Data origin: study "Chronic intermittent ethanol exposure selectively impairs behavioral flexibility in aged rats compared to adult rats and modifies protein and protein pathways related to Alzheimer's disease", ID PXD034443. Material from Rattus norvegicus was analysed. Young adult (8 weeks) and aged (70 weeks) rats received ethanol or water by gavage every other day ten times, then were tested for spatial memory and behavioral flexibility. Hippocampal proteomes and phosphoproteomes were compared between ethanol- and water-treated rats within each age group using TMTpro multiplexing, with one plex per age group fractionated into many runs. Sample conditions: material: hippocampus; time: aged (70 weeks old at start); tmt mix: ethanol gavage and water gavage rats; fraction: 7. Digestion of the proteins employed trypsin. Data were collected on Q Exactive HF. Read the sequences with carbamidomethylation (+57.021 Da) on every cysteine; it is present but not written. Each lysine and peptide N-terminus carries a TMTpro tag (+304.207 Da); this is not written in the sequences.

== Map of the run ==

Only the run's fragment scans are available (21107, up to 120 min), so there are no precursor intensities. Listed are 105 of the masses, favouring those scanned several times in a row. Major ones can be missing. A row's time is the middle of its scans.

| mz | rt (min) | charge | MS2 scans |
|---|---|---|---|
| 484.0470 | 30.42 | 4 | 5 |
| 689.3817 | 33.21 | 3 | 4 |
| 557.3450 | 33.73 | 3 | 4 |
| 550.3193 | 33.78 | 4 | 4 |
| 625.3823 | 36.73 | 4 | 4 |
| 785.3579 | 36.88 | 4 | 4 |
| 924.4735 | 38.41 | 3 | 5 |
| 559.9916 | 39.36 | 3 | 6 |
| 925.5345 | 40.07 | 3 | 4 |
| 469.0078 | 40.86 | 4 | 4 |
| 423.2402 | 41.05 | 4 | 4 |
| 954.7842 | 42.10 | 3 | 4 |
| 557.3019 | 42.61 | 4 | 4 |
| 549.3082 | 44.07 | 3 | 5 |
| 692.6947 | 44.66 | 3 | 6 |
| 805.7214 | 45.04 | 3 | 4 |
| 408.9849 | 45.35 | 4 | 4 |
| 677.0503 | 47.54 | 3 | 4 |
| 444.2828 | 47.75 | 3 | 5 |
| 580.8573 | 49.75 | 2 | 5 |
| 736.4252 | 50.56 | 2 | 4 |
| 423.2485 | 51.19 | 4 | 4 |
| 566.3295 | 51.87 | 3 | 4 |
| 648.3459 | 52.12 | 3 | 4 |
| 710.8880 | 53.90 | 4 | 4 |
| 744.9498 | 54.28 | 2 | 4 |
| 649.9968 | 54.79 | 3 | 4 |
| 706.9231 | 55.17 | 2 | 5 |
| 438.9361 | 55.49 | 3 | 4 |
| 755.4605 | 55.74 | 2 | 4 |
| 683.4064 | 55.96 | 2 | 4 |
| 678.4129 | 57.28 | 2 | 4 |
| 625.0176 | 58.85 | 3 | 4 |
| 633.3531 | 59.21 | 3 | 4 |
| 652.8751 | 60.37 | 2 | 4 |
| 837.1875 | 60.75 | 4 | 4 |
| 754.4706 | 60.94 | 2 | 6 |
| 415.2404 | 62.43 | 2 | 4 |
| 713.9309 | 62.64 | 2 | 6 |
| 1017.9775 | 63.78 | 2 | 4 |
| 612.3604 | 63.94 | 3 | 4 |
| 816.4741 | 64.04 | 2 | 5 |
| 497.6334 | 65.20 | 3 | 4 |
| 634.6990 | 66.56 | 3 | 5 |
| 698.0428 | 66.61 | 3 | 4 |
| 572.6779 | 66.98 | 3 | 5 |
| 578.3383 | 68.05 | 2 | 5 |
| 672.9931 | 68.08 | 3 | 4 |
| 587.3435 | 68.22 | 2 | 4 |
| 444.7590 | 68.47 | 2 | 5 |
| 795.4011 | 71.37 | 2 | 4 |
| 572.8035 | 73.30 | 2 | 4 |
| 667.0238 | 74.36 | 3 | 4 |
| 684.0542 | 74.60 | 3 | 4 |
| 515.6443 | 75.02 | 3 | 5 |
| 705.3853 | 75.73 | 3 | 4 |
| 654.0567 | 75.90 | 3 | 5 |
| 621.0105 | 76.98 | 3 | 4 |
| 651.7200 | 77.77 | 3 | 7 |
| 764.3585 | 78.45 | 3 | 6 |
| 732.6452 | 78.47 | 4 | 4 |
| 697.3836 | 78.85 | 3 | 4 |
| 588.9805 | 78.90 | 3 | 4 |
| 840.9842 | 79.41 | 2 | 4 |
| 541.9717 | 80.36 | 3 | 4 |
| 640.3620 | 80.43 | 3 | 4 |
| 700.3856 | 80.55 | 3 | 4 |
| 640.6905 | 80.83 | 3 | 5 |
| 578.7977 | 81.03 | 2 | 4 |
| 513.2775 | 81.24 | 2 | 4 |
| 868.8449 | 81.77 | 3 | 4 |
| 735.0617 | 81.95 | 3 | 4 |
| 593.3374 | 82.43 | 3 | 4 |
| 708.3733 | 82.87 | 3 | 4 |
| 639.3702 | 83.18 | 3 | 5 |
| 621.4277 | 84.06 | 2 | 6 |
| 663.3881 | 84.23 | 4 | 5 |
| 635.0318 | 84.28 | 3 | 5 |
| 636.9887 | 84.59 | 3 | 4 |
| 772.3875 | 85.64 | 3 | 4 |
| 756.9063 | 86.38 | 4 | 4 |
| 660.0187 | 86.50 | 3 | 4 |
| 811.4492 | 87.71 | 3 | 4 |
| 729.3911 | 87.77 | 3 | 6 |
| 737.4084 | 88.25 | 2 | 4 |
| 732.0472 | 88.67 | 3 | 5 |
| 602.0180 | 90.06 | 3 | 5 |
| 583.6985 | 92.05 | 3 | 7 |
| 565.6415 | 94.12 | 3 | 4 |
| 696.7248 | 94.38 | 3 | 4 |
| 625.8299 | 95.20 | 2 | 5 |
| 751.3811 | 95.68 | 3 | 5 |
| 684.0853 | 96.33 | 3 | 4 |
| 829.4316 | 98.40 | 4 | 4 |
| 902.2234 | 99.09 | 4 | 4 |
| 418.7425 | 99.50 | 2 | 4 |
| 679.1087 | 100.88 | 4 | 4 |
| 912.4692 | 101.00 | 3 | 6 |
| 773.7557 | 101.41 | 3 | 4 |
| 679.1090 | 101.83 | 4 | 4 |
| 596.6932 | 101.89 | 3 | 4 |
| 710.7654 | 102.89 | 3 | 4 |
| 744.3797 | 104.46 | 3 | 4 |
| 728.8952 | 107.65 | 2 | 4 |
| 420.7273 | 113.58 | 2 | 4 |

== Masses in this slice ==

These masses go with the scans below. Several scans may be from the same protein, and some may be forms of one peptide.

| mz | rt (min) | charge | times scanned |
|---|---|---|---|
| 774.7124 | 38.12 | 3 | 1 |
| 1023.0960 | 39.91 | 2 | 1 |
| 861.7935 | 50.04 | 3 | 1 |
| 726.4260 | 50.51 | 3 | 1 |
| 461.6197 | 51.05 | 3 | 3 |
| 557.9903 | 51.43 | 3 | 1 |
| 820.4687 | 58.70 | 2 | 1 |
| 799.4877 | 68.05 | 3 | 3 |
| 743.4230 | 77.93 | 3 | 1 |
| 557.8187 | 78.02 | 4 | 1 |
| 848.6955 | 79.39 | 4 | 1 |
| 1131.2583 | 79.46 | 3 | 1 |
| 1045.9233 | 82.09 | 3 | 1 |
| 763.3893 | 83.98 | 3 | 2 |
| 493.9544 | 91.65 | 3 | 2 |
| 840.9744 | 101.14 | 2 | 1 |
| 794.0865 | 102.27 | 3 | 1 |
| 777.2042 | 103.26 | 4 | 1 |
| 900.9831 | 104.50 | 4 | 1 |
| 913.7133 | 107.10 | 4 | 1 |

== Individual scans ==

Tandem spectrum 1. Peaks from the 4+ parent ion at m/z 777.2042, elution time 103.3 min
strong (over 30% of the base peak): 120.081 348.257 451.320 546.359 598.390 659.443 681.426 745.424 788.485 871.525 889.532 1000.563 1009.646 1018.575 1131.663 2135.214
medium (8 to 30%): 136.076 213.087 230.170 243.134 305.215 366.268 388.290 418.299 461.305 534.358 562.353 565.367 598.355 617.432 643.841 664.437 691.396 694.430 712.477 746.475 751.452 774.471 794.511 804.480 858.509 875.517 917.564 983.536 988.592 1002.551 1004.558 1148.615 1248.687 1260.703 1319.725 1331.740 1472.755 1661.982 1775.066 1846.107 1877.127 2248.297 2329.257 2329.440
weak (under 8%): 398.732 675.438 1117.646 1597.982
What each peak is: 451.320 -> y1 +K, 598.355 -> y2 +M[Oxidation], 745.424 -> y3 +F, 858.509 -> y4 +L, 1661.982 -> y8, 1775.066 -> y9 +L, 1846.107 -> y10 +A, 418.299 -> b1 +L, 546.359 -> b2 +Q, 659.443 -> b3 +L, 788.485 -> b4 +E, 889.532 -> b5 +T, 1018.575 -> b6 +E, 1131.663 -> b7 +I, 1260.703 -> b8 +E, 1331.740 -> b9 +A, 1877.127 -> b11 +LK, 2135.214 -> b13 +EE, 2248.297 -> b14 +L, 534.358 -> y2-CH4SO, 681.426 -> y3-CH4SO, 794.511 -> y4-CH4SO, 1597.982 -> y8-CH4SO, 871.525 -> b5-H2O, 1000.563 -> b6-H2O, 1319.725 -> b17-NH3++, 243.134 -> int LE, 562.353 -> int KE, 617.432 -> int ALK, 675.438 -> int LKE, 691.396 -> int KEE, 746.475 -> int EALK, 804.480 -> int LKEE, 120.081 -> Imm-F, 305.215 -> cleaved tag
Assignment: LQLETEIEALKEELLFM[Oxidation]K (confidence 99%)
Source protein: Keratin, type I cytoskeletal 18 (Krt18, Q5BJY9) (or a close relative)

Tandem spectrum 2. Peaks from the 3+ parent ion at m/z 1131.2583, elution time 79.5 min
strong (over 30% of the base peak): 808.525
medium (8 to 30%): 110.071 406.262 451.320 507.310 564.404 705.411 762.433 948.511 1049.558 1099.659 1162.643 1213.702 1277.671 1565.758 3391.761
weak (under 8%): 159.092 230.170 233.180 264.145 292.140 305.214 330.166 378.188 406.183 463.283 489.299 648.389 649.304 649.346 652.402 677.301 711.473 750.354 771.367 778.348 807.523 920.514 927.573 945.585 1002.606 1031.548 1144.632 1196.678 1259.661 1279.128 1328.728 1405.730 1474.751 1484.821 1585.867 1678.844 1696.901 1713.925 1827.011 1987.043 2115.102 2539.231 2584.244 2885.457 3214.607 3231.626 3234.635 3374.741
What each peak is: 451.320 -> y1 +K, 564.404 -> y2 +I, 711.473 -> y3 +F, 808.525 -> y4 +P, 945.585 -> y5 +H, 1002.606 -> y6 +G, 1099.659 -> y7 +P, 1213.702 -> y8 +N, 1328.728 -> y9 +D, 1484.821 -> y11 +GV, 1585.867 -> y12 +T, 1713.925 -> y13 +Q, 1827.011 -> y14 +I, 1987.043 -> y15 +C, 2115.102 -> y16 +Q, 2885.457 -> y23, 406.262 -> b1 +T, 507.310 -> b2 +T, 705.411 -> b4 +PT, 762.433 -> b5 +G, 948.511 -> b6 +W, 1049.558 -> b7 +T, 1162.643 -> b8 +L, 1277.671 -> b9 +D, 1405.730 -> b10 +Q, 1565.758 -> b11 +C, 1678.844 -> b12 +I, 2584.244 -> b21, 1196.678 -> y8-NH3, 1696.901 -> y13-NH3, 489.299 -> b2-H2O, 1031.548 -> b7-H2O, 1144.632 -> b8-H2O, 1259.661 -> b9-H2O, 920.514 -> a6, 3391.761 -> precursor, 292.140 -> int PGH, 330.166 -> int TLD, 406.183 -> int NPGH, 649.346 -> int PGHPFI, 110.071 -> Imm-H, 159.092 -> Imm-W, 305.214 -> cleaved tag
Assignment: TTPTGWTLDQCIQTGVDNPGHPFIK (confidence 99%)
Source protein: Creatine kinase U-type, mitochondrial (Ckmt1, P25809)

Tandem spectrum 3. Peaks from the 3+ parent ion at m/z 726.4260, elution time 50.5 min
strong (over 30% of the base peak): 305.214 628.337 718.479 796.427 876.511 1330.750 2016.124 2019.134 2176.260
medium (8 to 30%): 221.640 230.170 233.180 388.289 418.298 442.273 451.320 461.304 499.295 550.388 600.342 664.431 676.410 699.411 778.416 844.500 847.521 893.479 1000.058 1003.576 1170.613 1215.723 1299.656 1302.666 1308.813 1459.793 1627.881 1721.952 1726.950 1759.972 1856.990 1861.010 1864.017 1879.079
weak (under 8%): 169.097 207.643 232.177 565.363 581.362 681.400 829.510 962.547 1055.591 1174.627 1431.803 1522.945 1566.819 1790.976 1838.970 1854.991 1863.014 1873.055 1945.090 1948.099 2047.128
What each peak is: 451.320 -> y1 +K, 550.388 -> y2 +V, 718.479 -> y4 +PA, 847.521 -> y5 +E, 962.547 -> y6 +D, 1759.972 -> y10, 418.298 -> b1 +L, 581.362 -> b2 +Y, 1215.723 -> b5 +SKD, 1330.750 -> b6 +D, 1459.793 -> b7 +E, 1627.881 -> b9 +PA, 1726.950 -> b10 +V, 829.510 -> y5-H2O, 1431.803 -> a7, 305.214 -> cleaved tag
Assignment: LYSKDDEPAVK (confidence 99%)
Source protein: Crystallin zeta like 1 (Cryzl1, Q5XI39)

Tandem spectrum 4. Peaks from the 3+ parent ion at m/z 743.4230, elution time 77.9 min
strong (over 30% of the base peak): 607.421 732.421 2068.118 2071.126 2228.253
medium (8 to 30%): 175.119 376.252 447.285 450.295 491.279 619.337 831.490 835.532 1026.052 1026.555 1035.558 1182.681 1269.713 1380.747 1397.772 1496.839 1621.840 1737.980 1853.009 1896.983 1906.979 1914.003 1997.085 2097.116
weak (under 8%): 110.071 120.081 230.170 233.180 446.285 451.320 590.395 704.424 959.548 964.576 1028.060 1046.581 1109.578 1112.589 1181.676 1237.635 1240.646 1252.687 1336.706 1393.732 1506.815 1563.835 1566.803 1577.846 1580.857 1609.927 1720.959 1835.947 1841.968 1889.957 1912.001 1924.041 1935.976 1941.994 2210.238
What each peak is: 175.119 -> y1 +R, 607.421 -> y2 +K, 835.532 -> y4 +LD, 964.576 -> y5 +E, 1182.681 -> y7 +FA, 1269.713 -> y8 +S, 1397.772 -> y9 +Q, 1496.839 -> y10 +V, 1609.927 -> y11 +L, 1737.980 -> y12 +Q, 1853.009 -> y13 +D, 376.252 -> b1 +A, 491.279 -> b2 +D, 619.337 -> b3 +Q, 732.421 -> b4 +L, 831.490 -> b5 +V, 959.548 -> b6 +Q, 1046.581 -> b7 +S, 1393.732 -> b10 +FAE, 1506.815 -> b11 +L, 1621.840 -> b12 +D, 590.395 -> y2-NH3, 1252.687 -> y8-NH3, 1380.747 -> y9-NH3, 1720.959 -> y12-NH3, 704.424 -> a4, 2228.253 -> precursor, 120.081 -> Imm-F
Assignment: ADQLVQSFAELDKR (confidence 99%)
Source protein: Spectrin, beta, non-erythrocytic 4 (Sptbn4, A0A0G2K677)

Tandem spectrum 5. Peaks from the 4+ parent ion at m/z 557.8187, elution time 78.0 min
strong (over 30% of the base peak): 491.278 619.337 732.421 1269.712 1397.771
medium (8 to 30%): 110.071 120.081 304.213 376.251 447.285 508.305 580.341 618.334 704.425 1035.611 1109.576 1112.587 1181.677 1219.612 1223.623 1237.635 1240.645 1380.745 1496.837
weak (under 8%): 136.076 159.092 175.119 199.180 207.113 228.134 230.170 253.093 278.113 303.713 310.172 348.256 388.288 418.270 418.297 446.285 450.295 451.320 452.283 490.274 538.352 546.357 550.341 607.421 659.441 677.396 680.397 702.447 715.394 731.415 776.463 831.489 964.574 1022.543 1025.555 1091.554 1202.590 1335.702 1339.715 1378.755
The same neutral mass as scan 4, at another charge and at about the same time. The peaks in common include that scan's b4, b5, y1, y2, y5, y8, y9 and y10.
What each peak is: 175.119 -> y1 +R, 607.421 -> y2 +K, 304.213 -> y2++, 418.270 -> y4++ +LD, 964.574 -> y5 +E, 1035.611 -> y6 +A, 1269.712 -> y8 +SF, 1397.771 -> y9 +Q, 1496.837 -> y10 +V, 376.251 -> b1 +A, 491.278 -> b2 +D, 619.337 -> b3 +Q, 732.421 -> b4 +L, 831.489 -> b5 +V, 1380.745 -> y9-NH3, 715.394 -> b4-NH3, 348.256 -> a1, 704.425 -> a4, 228.134 -> int VQ, 120.081 -> Imm-F
Assignment: ADQLVQSFAELDKR (confidence 99%)
Source protein: Spectrin, beta, non-erythrocytic 4 (Sptbn4, A0A0G2K677)

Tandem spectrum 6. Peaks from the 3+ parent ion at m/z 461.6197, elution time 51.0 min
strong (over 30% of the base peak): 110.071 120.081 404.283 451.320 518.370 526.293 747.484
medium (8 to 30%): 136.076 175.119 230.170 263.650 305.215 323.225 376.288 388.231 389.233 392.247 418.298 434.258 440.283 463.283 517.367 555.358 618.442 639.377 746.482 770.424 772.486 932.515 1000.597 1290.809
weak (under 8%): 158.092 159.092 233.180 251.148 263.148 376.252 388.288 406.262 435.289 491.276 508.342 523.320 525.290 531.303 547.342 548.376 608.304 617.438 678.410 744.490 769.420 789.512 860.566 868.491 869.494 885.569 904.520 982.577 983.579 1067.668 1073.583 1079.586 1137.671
What each peak is: 175.119 -> y1 +R, 388.231 -> y4 +GVG, 525.290 -> y5 +H, 263.148 -> y5++, 404.283 -> b1 +V, 517.367 -> b2 +I, 158.092 -> y1-NH3, 376.288 -> a1, 110.071 -> Imm-H, 305.215 -> cleaved tag
Assignment: VIVEIHGVGR (confidence 99%)
Source protein: 1-phosphatidylinositol 4,5-bisphosphate phosphodiesterase delta-1 (Plcd1, P10688)

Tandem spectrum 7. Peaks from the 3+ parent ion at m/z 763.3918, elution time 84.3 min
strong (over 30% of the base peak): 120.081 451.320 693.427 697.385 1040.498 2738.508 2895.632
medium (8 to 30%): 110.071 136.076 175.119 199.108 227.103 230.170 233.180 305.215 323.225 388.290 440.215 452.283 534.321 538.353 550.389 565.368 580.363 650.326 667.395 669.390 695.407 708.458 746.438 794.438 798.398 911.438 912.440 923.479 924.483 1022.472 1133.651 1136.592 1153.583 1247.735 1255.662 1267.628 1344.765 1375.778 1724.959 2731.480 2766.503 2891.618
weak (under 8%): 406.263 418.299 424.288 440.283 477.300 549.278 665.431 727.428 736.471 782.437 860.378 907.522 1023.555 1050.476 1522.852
What each peak is: 175.119 -> y1 +R, 549.278 -> y4 +TSW, 650.326 -> y5 +T, 911.438 -> y7 +NF, 406.263 -> b1 +T, 477.300 -> b2 +A, 534.321 -> b3 +G, 697.385 -> b4 +Y, 794.438 -> b5 +P, 923.479 -> b6 +E, 1136.592 -> b8 +VN, 1022.472 -> y8-NH3, 669.390 -> a4, 440.215 -> int PEVN, 120.081 -> Imm-F, 136.076 -> Imm-Y, 305.215 -> cleaved tag
Assignment: TAGYPEVNIQNFTTSWR (confidence 99%)
Source protein: Spectrin, beta, non-erythrocytic 4 (Sptbn4, A0A0G2K677)

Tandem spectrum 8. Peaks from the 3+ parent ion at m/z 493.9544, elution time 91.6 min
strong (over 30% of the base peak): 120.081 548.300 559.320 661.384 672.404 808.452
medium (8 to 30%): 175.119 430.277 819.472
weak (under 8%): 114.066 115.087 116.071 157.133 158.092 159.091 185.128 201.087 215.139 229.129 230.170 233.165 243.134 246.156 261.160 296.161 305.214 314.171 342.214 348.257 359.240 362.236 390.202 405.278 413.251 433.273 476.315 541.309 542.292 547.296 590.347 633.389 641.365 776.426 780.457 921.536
What each peak is: 175.119 -> y1 +R, 246.156 -> y2 +A, 359.240 -> y3 +L, 430.277 -> y4 +A, 559.320 -> y5 +E, 672.404 -> y6 +L, 819.472 -> y7 +F, 362.236 -> b1 +G, 433.273 -> b2 +A, 548.300 -> b3 +D, 661.384 -> b4 +I, 808.452 -> b5 +F, 921.536 -> b6 +L, 158.092 -> y1-NH3, 229.129 -> y2-NH3, 342.214 -> y3-NH3, 413.251 -> y4-NH3, 541.309 -> y5-H2O, 542.292 -> y5-NH3, 405.278 -> a2, 633.389 -> a4, 780.457 -> a5, 157.133 -> int AL-CO, 185.128 -> int AL, 201.087 -> int EA, 215.139 -> int LE-CO, 233.165 -> int IF-CO, 243.134 -> int LE, 261.160 -> int IF, 296.161 -> int LEA-H2O, 314.171 -> int LEA, 390.202 -> int FLE, 120.081 -> Imm-F, 305.214 -> cleaved tag
Assignment: GADIFLEALAR (confidence 99%)
Source protein: Glycogen [starch] synthase, muscle (Gys1, A2RRU1)

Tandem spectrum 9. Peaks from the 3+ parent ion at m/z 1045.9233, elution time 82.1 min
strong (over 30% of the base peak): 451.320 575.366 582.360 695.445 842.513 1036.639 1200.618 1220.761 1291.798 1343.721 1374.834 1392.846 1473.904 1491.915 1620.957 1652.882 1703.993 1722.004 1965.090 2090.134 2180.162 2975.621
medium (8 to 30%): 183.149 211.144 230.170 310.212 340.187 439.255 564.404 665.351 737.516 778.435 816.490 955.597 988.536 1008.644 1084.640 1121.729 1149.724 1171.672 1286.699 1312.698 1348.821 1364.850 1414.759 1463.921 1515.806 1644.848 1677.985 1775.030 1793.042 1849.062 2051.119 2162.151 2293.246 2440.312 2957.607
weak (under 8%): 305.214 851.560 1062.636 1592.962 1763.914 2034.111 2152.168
What each peak is: 451.320 -> y1 +K, 582.360 -> y2 +M, 695.445 -> y3 +L, 842.513 -> y4 +F, 955.597 -> y5 +L, 1084.640 -> y6 +E, 1171.672 -> y7 +S, 1286.699 -> y8 +D, 1343.721 -> y9 +G, 1414.759 -> y10 +A, 1515.806 -> y11 +T, 1644.848 -> y12 +E, 737.516 -> b1 +K, 851.560 -> b2 +N, 1036.639 -> b4 +GQ, 1149.724 -> b5 +L, 575.366 -> b5++, 1220.761 -> b6 +A, 1291.798 -> b7 +A, 1392.846 -> b8 +T, 1491.915 -> b9 +V, 1620.957 -> b10 +E, 1722.004 -> b11 +T, 1793.042 -> b12 +A, 1965.090 -> b14 +GD, 1374.834 -> b8-H2O, 1473.904 -> b9-H2O, 1703.993 -> b11-H2O, 1775.030 -> b12-H2O, 2034.111 -> b15-H2O, 1008.644 -> a4, 1121.729 -> a5, 1364.850 -> a8, 1463.921 -> a9, 1592.962 -> a10, 305.214 -> cleaved tag
Assignment: KNGQLAATVETAGDSELFLMK (confidence 99%)
Source protein: Fascin (Fscn1, P85845)

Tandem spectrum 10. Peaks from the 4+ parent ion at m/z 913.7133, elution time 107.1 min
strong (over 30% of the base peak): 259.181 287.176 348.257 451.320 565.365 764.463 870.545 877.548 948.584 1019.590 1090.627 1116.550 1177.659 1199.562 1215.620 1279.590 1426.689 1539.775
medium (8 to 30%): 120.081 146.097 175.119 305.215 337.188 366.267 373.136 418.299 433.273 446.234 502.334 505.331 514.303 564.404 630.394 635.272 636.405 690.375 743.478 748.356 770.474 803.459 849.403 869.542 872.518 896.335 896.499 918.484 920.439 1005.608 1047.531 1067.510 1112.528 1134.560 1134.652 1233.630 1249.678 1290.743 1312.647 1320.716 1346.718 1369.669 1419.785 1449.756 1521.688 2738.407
What each peak is: 175.119 -> y1 +R, 635.272 -> y4 +WNC, 748.356 -> y5 +L, 849.403 -> y6 +T, 920.439 -> y7 +A, 1067.510 -> y8 +F, 1279.590 -> y10 +PD, 1521.688 -> y13 +GAN, 433.273 -> b1 +Q, 690.375 -> b4 +AGE, 803.459 -> b5 +L, 918.484 -> b6 +D, 1047.531 -> b7 +E, 1134.560 -> b8 +S, 1233.630 -> b9 +V, 1346.718 -> b10 +L, 1116.550 -> b8-H2O, 1215.620 -> b9-H2O, 120.081 -> Imm-F, 305.215 -> cleaved tag
Assignment: QAGELDESVLELTSQILGANPDFATLWNCR (confidence 99%)
Source protein: Geranylgeranyl transferase type-2 subunit alpha (Rabggta, Q08602)

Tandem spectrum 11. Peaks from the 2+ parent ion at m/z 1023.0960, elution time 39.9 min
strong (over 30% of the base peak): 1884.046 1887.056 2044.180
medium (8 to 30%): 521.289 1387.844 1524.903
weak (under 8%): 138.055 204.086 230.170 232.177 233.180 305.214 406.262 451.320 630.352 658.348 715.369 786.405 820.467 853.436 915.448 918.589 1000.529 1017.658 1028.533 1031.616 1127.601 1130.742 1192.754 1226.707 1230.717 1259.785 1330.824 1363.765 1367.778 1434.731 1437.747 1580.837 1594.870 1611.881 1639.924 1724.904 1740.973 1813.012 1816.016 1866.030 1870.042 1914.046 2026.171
What each peak is: 451.320 -> y1 +K, 1192.754 -> y5, 853.436 -> b5, 1594.870 -> b9, 305.214 -> cleaved tag
Assignment: FQGSEPPKDK (confidence 60%) / another sequence or form (confidence 40%)
Source protein: Gamma-aminobutyric acid type B receptor subunit 2 (Gabbr2, O88871), if the peptide is right

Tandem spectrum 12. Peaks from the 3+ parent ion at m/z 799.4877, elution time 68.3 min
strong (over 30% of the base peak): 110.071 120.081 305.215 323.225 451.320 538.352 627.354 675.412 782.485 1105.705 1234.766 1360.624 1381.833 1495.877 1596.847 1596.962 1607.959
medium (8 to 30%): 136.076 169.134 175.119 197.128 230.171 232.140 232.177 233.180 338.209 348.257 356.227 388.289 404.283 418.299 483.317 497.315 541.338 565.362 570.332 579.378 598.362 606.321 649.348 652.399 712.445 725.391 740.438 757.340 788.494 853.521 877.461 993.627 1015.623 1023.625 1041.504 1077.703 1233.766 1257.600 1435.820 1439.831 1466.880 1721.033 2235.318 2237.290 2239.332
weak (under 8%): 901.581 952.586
What each peak is: nothing assigned
Assignment: not identified

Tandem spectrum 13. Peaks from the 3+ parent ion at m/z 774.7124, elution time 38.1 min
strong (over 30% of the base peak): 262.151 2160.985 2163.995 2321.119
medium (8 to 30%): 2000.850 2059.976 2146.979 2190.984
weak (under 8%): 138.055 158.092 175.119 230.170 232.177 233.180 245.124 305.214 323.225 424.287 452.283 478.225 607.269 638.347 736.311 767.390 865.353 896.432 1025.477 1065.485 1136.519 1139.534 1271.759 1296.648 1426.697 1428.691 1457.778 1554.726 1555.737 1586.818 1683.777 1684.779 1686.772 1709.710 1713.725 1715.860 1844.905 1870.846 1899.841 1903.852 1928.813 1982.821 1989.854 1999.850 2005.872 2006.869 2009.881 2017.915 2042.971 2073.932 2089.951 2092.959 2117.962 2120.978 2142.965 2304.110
What each peak is: 175.119 -> y1 +R, 262.151 -> y2 +S, 478.225 -> y4 +TD, 607.269 -> y5 +E, 736.311 -> y6 +E, 865.353 -> y7 +E, 1426.697 -> y9 +EK, 1555.737 -> y10 +E, 1684.779 -> y11 +E, 1870.846 -> y13 +GE, 452.283 -> b1 +F, 638.347 -> b3 +GE, 767.390 -> b4 +E, 896.432 -> b5 +E, 1025.477 -> b6 +E, 1457.778 -> b7 +K, 1586.818 -> b8 +E, 1715.860 -> b9 +E, 1844.905 -> b10 +E, 158.092 -> y1-NH3, 245.124 -> y2-NH3, 2042.971 -> b12-H2O, 424.287 -> a1, 305.214 -> cleaved tag
Assignment: FGEEEEKEEETDSR (confidence 99%)
Source protein: Nesprin-2 (Syne2, A0A8I5ZNW6)

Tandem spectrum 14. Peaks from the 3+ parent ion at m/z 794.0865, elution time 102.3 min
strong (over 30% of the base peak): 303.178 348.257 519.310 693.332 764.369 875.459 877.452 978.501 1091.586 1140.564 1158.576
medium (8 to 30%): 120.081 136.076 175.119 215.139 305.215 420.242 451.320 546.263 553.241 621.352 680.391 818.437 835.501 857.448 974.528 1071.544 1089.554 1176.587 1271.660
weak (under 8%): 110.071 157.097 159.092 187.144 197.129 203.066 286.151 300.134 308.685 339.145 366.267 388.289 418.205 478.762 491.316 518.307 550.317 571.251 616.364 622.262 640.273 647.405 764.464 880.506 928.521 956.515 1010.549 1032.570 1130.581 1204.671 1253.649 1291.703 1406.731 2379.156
What each peak is: 175.119 -> y1 +R, 303.178 -> y2 +Q, 418.205 -> y3 +D, 546.263 -> y4 +Q, 693.332 -> y5 +F, 764.369 -> y6 +A, 877.452 -> y7 +L, 978.501 -> y8 +T, 1091.586 -> y9 +I, 1204.671 -> y10 +L, 1291.703 -> y11 +S, 1406.731 -> y12 +D, 420.242 -> b1 +D, 519.310 -> b2 +V, 616.364 -> b3 +P, 818.437 -> b4 +W[Oxidation], 875.459 -> b5 +G, 974.528 -> b6 +V, 1089.554 -> b7 +D, 1176.587 -> b8 +S, 286.151 -> y2-NH3, 857.448 -> b5-H2O, 956.515 -> b6-H2O, 1071.544 -> b7-H2O, 1158.576 -> b8-H2O, 1271.660 -> b9-H2O, 491.316 -> a2, 157.097 -> int GV, 187.144 -> int IT-CO, 197.129 -> int VP, 203.066 -> int DS, 215.139 -> int IT, 300.134 -> int PW[Oxidation], 571.251 -> int PW[Oxidation]GVD, 120.081 -> Imm-F, 159.092 -> Imm-W, 305.215 -> cleaved tag
Assignment: DVPW[Oxidation]GVDSLITLAFQDQR (confidence 90%)
Source protein: Fascin (Fscn1, P85845)

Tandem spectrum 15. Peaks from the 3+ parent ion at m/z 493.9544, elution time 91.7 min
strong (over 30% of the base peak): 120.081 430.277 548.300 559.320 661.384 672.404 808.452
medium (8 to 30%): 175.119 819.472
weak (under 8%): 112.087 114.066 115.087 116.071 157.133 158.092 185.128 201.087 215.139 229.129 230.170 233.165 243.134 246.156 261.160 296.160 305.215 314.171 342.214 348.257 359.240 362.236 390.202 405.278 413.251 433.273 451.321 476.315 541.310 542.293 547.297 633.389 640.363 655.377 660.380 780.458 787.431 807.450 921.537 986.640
Same precursor as scan 8 and at about the same time. The peaks in common include that scan's b6, y1, y2, y3, y4, y5, y6 and y7.
What each peak is: 175.119 -> y1 +R, 246.156 -> y2 +A, 359.240 -> y3 +L, 430.277 -> y4 +A, 559.320 -> y5 +E, 672.404 -> y6 +L, 819.472 -> y7 +F, 362.236 -> b1 +G, 433.273 -> b2 +A, 548.300 -> b3 +D, 661.384 -> b4 +I, 808.452 -> b5 +F, 921.537 -> b6 +L, 158.092 -> y1-NH3, 229.129 -> y2-NH3, 342.214 -> y3-NH3, 413.251 -> y4-NH3, 541.310 -> y5-H2O, 542.293 -> y5-NH3, 655.377 -> y6-NH3, 405.278 -> a2, 633.389 -> a4, 780.458 -> a5, 157.133 -> int AL-CO, 185.128 -> int AL, 201.087 -> int EA, 215.139 -> int LE-CO, 233.165 -> int IF-CO, 243.134 -> int LE, 261.160 -> int IF, 296.160 -> int LEA-H2O, 314.171 -> int LEA, 390.202 -> int FLE, 112.087 -> Imm-R-NH3, 120.081 -> Imm-F, 305.215 -> cleaved tag
Assignment: GADIFLEALAR (confidence 99%)
Source protein: Glycogen [starch] synthase, muscle (Gys1, A2RRU1)

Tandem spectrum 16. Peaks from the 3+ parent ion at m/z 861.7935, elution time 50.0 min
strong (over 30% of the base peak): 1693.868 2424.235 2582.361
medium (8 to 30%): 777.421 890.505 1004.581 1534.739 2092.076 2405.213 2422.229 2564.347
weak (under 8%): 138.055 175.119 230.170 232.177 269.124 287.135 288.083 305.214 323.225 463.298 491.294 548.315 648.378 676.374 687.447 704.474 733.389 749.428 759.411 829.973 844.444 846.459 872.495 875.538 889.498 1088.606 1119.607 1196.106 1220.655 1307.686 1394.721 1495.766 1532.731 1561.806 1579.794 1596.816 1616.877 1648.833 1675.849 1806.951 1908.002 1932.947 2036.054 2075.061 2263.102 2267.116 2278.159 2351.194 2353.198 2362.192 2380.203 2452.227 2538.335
What each peak is: 175.119 -> y1 +R, 704.474 -> y3 +PK, 875.538 -> y5 +GN, 1004.581 -> y6 +E, 1119.607 -> y7 +D, 1220.655 -> y8 +T, 1307.686 -> y9 +S, 1394.721 -> y10 +S, 1495.766 -> y11 +T, 1596.816 -> y12 +T, 1693.868 -> y13 +P, 1806.951 -> y14 +L, 1908.002 -> y15 +T, 2036.054 -> y16 +Q, 491.294 -> b1 +W, 548.315 -> b2 +G, 676.374 -> b3 +Q, 777.421 -> b4 +T, 890.505 -> b5 +L, 1088.606 -> b7 +PT, 1579.794 -> b12, 687.447 -> y3-NH3, 1675.849 -> y13-H2O, 2075.061 -> y17-H2O, 759.411 -> b4-H2O, 872.495 -> b5-H2O, 463.298 -> a1, 648.378 -> a3, 749.428 -> a4, 269.124 -> int GNP, 287.135 -> int GQT, 305.214 -> cleaved tag
Assignment: WGQTLPTTSSTDEGNPKR (confidence 99%)
Source protein: Spectrin, beta, non-erythrocytic 4 (Sptbn4, A0A0G2K677)

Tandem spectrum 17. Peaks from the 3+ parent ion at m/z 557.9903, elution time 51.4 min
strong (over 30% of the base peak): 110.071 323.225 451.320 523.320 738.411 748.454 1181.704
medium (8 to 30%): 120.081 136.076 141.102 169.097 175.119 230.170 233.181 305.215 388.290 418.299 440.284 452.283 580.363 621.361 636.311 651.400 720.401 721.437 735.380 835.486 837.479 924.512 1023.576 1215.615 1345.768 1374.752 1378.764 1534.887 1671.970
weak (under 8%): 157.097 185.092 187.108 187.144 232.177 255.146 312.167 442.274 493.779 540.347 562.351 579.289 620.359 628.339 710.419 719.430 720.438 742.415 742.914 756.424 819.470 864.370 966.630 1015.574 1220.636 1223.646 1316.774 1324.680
What each peak is: 451.320 -> y1 +K, 580.363 -> y2 +E, 651.400 -> y3 +A, 748.454 -> y4 +P, 835.486 -> y5 +S, 452.283 -> b1 +F, 523.320 -> b2 +A, 738.411 -> b4 +QS, 837.479 -> b5 +V, 924.512 -> b6 +S, 562.351 -> y2-H2O, 720.401 -> b4-H2O, 819.470 -> b5-H2O, 710.419 -> a4, 120.081 -> Imm-F, 305.215 -> cleaved tag
Assignment: FAQSVSPAEK (confidence 99%)
Source protein: Fascin (Fscn1, P85845)

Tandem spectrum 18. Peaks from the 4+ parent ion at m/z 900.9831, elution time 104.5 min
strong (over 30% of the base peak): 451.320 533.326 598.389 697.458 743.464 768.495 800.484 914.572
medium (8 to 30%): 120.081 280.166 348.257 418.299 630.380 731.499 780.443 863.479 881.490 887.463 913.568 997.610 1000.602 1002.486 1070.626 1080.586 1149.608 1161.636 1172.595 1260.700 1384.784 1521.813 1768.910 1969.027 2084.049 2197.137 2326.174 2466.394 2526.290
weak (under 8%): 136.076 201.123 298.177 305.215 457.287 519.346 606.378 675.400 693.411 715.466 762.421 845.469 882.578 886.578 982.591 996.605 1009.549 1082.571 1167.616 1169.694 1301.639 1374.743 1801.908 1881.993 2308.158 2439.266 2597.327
What each peak is: 451.320 -> y1 +K, 598.389 -> y2 +F, 697.458 -> y3 +V, 768.495 -> y4 +A, 996.605 -> y6 +DL, 418.299 -> b1 +L, 533.326 -> b2 +D, 630.380 -> b3 +P, 743.464 -> b4 +L, 800.484 -> b5 +G, 913.568 -> b6 +I, 1000.602 -> b7 +S, 982.591 -> b7-H2O, 715.466 -> a4, 201.123 -> int IS, 280.166 -> int PVT-H2O, 298.177 -> int PVT, 120.081 -> Imm-F, 305.215 -> cleaved tag
Assignment: LDPLGISCVNFDDAPVTVSSNVDLAVFK (confidence 90%)
Source protein: 2-oxoglutarate dehydrogenase complex component E1 (Ogdh, A6IKS6)

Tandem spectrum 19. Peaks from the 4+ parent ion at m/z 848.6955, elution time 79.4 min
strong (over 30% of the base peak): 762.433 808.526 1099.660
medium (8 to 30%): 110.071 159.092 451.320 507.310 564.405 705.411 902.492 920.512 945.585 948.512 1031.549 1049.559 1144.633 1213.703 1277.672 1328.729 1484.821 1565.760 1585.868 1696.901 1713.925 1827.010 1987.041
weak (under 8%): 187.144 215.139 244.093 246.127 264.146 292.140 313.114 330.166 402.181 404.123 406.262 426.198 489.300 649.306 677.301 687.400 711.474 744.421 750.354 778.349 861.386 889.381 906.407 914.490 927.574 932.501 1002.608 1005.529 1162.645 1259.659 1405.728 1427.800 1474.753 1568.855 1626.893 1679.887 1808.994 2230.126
The same neutral mass as scan 2, in a different charge state and at about the same time. Shared peaks include scan 2's y7, y8, y9, y11, y12, y13, y14 and y15.
What each peak is: 451.320 -> y1 +K, 564.405 -> y2 +I, 711.474 -> y3 +F, 808.526 -> y4 +P, 945.585 -> y5 +H, 1002.608 -> y6 +G, 1099.660 -> y7 +P, 1213.703 -> y8 +N, 1328.729 -> y9 +D, 1427.800 -> y10 +V, 1484.821 -> y11 +G, 1585.868 -> y12 +T, 1713.925 -> y13 +Q, 1827.010 -> y14 +I, 1987.041 -> y15 +C, 2230.126 -> y17 +DQ, 406.262 -> b1 +T, 507.310 -> b2 +T, 705.411 -> b4 +PT, 762.433 -> b5 +G, 948.512 -> b6 +W, 1049.559 -> b7 +T, 1162.645 -> b8 +L, 1277.672 -> b9 +D, 1405.728 -> b10 +Q, 1565.760 -> b11 +C, 1568.855 -> y12-NH3, 1696.901 -> y13-NH3, 1808.994 -> y14-H2O, 489.300 -> b2-H2O, 687.400 -> b4-H2O, 744.421 -> b5-H2O, 1031.549 -> b7-H2O, 1144.633 -> b8-H2O, 1259.659 -> b9-H2O, 920.512 -> a6, 187.144 -> int TL-CO, 215.139 -> int TL, 244.093 -> int DQ, 292.140 -> int PGH, 330.166 -> int TLD, 402.181 -> int QCI, 404.123 -> int DQC, 426.198 -> int VDNP, 110.071 -> Imm-H, 159.092 -> Imm-W
Assignment: TTPTGWTLDQCIQTGVDNPGHPFIK (confidence 99%)
Source protein: Creatine kinase U-type, mitochondrial (Ckmt1, P25809)

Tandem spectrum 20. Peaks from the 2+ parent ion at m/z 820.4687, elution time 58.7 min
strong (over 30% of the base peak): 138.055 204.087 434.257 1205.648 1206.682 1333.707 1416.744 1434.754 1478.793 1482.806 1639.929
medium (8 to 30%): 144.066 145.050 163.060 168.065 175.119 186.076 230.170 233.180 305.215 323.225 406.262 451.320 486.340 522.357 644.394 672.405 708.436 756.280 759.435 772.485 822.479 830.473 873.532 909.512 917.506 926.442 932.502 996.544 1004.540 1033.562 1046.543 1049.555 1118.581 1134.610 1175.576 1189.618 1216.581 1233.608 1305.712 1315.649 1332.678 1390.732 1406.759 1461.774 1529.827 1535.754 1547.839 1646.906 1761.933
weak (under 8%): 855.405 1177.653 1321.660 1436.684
What each peak is: 451.320 -> y1 +K, 522.357 -> y2 +A, 708.436 -> y3 +W, 822.479 -> y4 +N, 909.512 -> y5 +S, 996.544 -> y6 +S, 1206.682 -> y8 +PL, 434.257 -> b1 +E, 644.394 -> b3 +PL, 932.502 -> b6 +SSN, 1118.581 -> b7 +W, 1189.618 -> b8 +A, 406.262 -> a1, 1639.929 -> precursor, 305.215 -> cleaved tag
Assignment: EPLSSNWAK (confidence 99%)
Source protein: 6-phosphogluconate dehydrogenase, decarboxylating (Q7TP11)

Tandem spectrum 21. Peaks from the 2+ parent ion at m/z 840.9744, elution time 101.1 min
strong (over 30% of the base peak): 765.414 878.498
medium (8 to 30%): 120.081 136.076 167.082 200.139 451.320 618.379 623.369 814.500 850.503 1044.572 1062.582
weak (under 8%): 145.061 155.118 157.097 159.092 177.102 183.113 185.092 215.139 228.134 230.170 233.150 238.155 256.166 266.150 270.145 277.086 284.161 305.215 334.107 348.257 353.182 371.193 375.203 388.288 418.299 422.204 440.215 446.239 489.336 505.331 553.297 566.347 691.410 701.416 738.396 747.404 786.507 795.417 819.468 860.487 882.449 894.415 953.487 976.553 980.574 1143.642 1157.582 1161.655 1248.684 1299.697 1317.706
What each peak is: 233.150 -> y2 +LT, 418.299 -> b1 +L, 489.336 -> b2 +A, 618.379 -> b3 +E, 765.414 -> b4 +M[Oxidation], 878.498 -> b5 +L, 1062.582 -> b7 +PS, 1161.655 -> b8 +V, 1248.684 -> b9 +S, 215.139 -> y2-H2O, 701.416 -> b4-CH4SO, 747.404 -> b4-H2O, 814.500 -> b5-CH4SO, 860.487 -> b5-H2O, 1044.572 -> b7-H2O, 1143.642 -> b8-H2O, 1317.706 -> b10-H2O, 850.503 -> a5, 157.097 -> int PS-CO, 167.082 -> int PS-H2O, 185.092 -> int PS, 266.150 -> int PSV-H2O, 277.086 -> int EM[Oxidation], 284.161 -> int PSV, 371.193 -> int PSVS, 305.215 -> cleaved tag
Assignment: LAEM[Oxidation]LPSVSSILT (confidence 99%)
Source protein: Geranylgeranyl transferase type-2 subunit alpha (Rabggta, Q08602)

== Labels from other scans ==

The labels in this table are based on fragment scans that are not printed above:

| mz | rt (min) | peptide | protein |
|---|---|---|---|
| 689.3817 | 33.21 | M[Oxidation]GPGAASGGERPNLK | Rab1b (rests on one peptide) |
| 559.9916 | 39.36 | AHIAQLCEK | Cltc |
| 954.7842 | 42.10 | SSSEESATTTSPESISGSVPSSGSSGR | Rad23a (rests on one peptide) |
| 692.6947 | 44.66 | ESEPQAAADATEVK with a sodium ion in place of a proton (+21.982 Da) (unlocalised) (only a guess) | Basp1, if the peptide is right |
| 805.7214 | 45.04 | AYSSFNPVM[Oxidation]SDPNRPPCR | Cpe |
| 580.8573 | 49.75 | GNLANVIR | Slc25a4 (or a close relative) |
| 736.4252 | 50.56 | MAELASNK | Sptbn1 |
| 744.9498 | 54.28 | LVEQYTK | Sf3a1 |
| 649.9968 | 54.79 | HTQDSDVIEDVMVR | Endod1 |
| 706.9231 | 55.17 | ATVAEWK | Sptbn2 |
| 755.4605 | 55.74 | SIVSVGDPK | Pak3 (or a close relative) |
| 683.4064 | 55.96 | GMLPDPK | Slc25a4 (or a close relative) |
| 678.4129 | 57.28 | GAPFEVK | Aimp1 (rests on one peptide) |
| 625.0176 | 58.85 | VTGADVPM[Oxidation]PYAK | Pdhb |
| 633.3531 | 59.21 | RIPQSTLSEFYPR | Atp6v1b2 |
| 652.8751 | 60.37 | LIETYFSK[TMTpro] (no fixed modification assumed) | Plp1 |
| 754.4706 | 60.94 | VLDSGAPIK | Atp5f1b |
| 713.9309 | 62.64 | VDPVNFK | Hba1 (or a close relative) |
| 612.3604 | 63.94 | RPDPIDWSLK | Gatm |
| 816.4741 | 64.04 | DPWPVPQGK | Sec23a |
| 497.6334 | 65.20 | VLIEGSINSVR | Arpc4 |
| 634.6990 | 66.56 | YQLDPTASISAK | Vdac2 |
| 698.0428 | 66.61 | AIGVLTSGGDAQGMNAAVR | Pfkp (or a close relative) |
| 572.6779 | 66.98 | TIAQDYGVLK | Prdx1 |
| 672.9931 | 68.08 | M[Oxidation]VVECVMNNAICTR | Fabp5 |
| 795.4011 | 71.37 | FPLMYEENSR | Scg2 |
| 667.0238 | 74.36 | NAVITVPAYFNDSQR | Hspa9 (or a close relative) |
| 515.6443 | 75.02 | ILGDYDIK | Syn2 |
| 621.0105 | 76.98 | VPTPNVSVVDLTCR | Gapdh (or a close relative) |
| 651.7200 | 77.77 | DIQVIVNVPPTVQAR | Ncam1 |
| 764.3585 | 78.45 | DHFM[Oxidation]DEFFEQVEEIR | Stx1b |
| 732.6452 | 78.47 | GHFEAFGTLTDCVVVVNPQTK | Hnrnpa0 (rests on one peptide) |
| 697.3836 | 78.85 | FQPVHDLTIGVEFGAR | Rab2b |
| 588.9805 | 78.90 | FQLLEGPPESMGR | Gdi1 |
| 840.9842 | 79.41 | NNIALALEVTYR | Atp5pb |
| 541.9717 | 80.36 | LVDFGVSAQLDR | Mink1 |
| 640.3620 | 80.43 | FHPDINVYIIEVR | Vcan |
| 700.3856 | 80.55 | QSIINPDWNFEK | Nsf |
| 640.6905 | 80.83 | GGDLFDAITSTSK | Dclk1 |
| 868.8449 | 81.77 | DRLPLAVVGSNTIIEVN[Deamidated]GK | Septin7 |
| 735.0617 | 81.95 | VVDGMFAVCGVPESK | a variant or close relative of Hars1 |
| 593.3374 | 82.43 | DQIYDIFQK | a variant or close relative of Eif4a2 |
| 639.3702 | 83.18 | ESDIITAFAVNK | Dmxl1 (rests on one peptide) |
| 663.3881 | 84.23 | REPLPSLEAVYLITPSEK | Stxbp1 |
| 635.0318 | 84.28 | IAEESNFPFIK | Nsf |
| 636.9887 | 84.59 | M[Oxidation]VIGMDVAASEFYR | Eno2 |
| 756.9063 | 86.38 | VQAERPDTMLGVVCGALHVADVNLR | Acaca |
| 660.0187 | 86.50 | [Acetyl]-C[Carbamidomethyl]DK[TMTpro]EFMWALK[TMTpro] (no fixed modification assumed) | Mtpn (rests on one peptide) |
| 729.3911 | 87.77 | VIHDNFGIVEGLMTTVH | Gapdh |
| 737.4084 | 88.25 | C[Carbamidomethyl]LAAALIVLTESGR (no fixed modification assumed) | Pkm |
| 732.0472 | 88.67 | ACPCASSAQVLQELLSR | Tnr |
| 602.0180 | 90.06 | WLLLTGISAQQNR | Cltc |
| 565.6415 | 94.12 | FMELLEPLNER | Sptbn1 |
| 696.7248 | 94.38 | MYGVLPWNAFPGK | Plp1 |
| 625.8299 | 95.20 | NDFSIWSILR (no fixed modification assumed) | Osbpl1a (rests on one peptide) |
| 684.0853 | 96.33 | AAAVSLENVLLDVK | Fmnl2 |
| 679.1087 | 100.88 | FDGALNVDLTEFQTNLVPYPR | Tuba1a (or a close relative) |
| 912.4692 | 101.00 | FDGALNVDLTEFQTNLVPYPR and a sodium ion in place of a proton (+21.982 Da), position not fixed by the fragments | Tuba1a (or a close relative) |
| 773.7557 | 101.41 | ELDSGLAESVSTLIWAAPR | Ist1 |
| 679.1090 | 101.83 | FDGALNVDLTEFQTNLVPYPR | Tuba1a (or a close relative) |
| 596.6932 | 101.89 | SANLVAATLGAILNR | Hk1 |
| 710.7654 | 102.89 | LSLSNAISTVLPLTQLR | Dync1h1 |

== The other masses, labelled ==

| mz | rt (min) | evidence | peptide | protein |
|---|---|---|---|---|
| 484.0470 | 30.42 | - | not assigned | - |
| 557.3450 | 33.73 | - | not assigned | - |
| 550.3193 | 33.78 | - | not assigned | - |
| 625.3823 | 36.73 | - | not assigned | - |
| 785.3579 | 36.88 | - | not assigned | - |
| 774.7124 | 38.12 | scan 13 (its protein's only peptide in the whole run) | FGEEEEKEEETDSR | Syne2 (rests on one peptide) |
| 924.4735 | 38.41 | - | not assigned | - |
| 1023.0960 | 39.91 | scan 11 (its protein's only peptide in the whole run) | FQGSEPPKDK (uncertain) | Gabbr2, if the peptide is right (rests on one peptide) |
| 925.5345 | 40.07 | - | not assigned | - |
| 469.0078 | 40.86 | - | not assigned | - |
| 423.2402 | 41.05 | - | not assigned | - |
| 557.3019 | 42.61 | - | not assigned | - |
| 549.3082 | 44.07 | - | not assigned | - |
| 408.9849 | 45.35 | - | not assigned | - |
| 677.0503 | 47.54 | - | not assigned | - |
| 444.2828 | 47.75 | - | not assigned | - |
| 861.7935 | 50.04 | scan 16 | WGQTLPTTSSTDEGNPKR | Sptbn4 |
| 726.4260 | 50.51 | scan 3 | LYSKDDEPAVK | Cryzl1 |
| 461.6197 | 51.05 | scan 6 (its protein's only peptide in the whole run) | VIVEIHGVGR | Plcd1 (rests on one peptide) |
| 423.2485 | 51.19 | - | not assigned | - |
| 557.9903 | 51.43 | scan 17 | FAQSVSPAEK | Fscn1 |
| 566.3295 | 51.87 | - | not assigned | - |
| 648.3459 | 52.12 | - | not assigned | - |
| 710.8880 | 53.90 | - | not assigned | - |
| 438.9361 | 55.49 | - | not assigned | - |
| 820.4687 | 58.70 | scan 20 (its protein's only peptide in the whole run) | EPLSSNWAK | 6-phosphogluconate dehydrogenase, decarboxylating (Q7TP11) (rests on one peptide) |
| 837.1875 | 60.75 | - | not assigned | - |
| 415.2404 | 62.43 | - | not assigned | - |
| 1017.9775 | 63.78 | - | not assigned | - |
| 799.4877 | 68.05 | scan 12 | not assigned | - |
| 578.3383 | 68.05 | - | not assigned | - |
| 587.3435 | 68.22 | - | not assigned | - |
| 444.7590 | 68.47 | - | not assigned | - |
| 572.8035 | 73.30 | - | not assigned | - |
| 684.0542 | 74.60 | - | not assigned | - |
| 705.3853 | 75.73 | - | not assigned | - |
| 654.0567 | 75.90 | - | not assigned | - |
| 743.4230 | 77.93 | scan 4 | ADQLVQSFAELDKR | Sptbn4 |
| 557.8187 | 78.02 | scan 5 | ADQLVQSFAELDKR | Sptbn4 |
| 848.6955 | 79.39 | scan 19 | TTPTGWTLDQCIQTGVDNPGHPFIK | Ckmt1 |
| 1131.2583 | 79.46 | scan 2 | TTPTGWTLDQCIQTGVDNPGHPFIK | Ckmt1 |
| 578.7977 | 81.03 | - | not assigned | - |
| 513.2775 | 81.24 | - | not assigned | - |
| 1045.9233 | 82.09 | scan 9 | KNGQLAATVETAGDSELFLMK | Fscn1 |
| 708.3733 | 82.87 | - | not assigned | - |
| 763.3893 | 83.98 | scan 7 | TAGYPEVNIQNFTTSWR | Sptbn4 |
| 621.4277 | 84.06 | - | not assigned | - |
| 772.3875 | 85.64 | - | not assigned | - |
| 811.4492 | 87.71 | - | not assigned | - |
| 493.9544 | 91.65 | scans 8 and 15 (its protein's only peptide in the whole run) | GADIFLEALAR | Gys1 (rests on one peptide) |
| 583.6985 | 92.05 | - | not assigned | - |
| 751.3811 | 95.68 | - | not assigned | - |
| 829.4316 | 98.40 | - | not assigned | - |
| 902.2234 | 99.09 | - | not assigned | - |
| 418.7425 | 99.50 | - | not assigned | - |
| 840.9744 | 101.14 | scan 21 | LAEM[Oxidation]LPSVSSILT | Rabggta |
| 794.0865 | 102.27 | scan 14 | DVPW[Oxidation]GVDSLITLAFQDQR | Fscn1 |
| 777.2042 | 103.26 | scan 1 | LQLETEIEALKEELLFM[Oxidation]K | Krt18 (or a close relative) |
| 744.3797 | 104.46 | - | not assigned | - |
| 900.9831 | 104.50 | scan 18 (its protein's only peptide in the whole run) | LDPLGISCVNFDDAPVTVSSNVDLAVFK | Ogdh (rests on one peptide) |
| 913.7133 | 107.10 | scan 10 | QAGELDESVLELTSQILGANPDFATLWNCR | Rabggta |
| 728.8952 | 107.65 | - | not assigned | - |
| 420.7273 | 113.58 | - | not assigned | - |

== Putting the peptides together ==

- Scans 4, 5, 7 and 16: 3 peptides of Spectrin, beta, non-erythrocytic 4 (Sptbn4, A0A0G2K677). These scans cover residues 243-259, 1456-1469 and 2580-2597 of its 2609 residues.
- Scans 9, 14 and 17: 3 peptides of Fascin (Fscn1, P85845). These scans cover residues 122-131, 168-185 and 359-379 of its 493 residues.
- Scans 10 and 21: 2 peptides of Geranylgeranyl transferase type-2 subunit alpha (Rabggta, Q08602). These scans cover residues 40-69 and 555-567 of its 567 residues.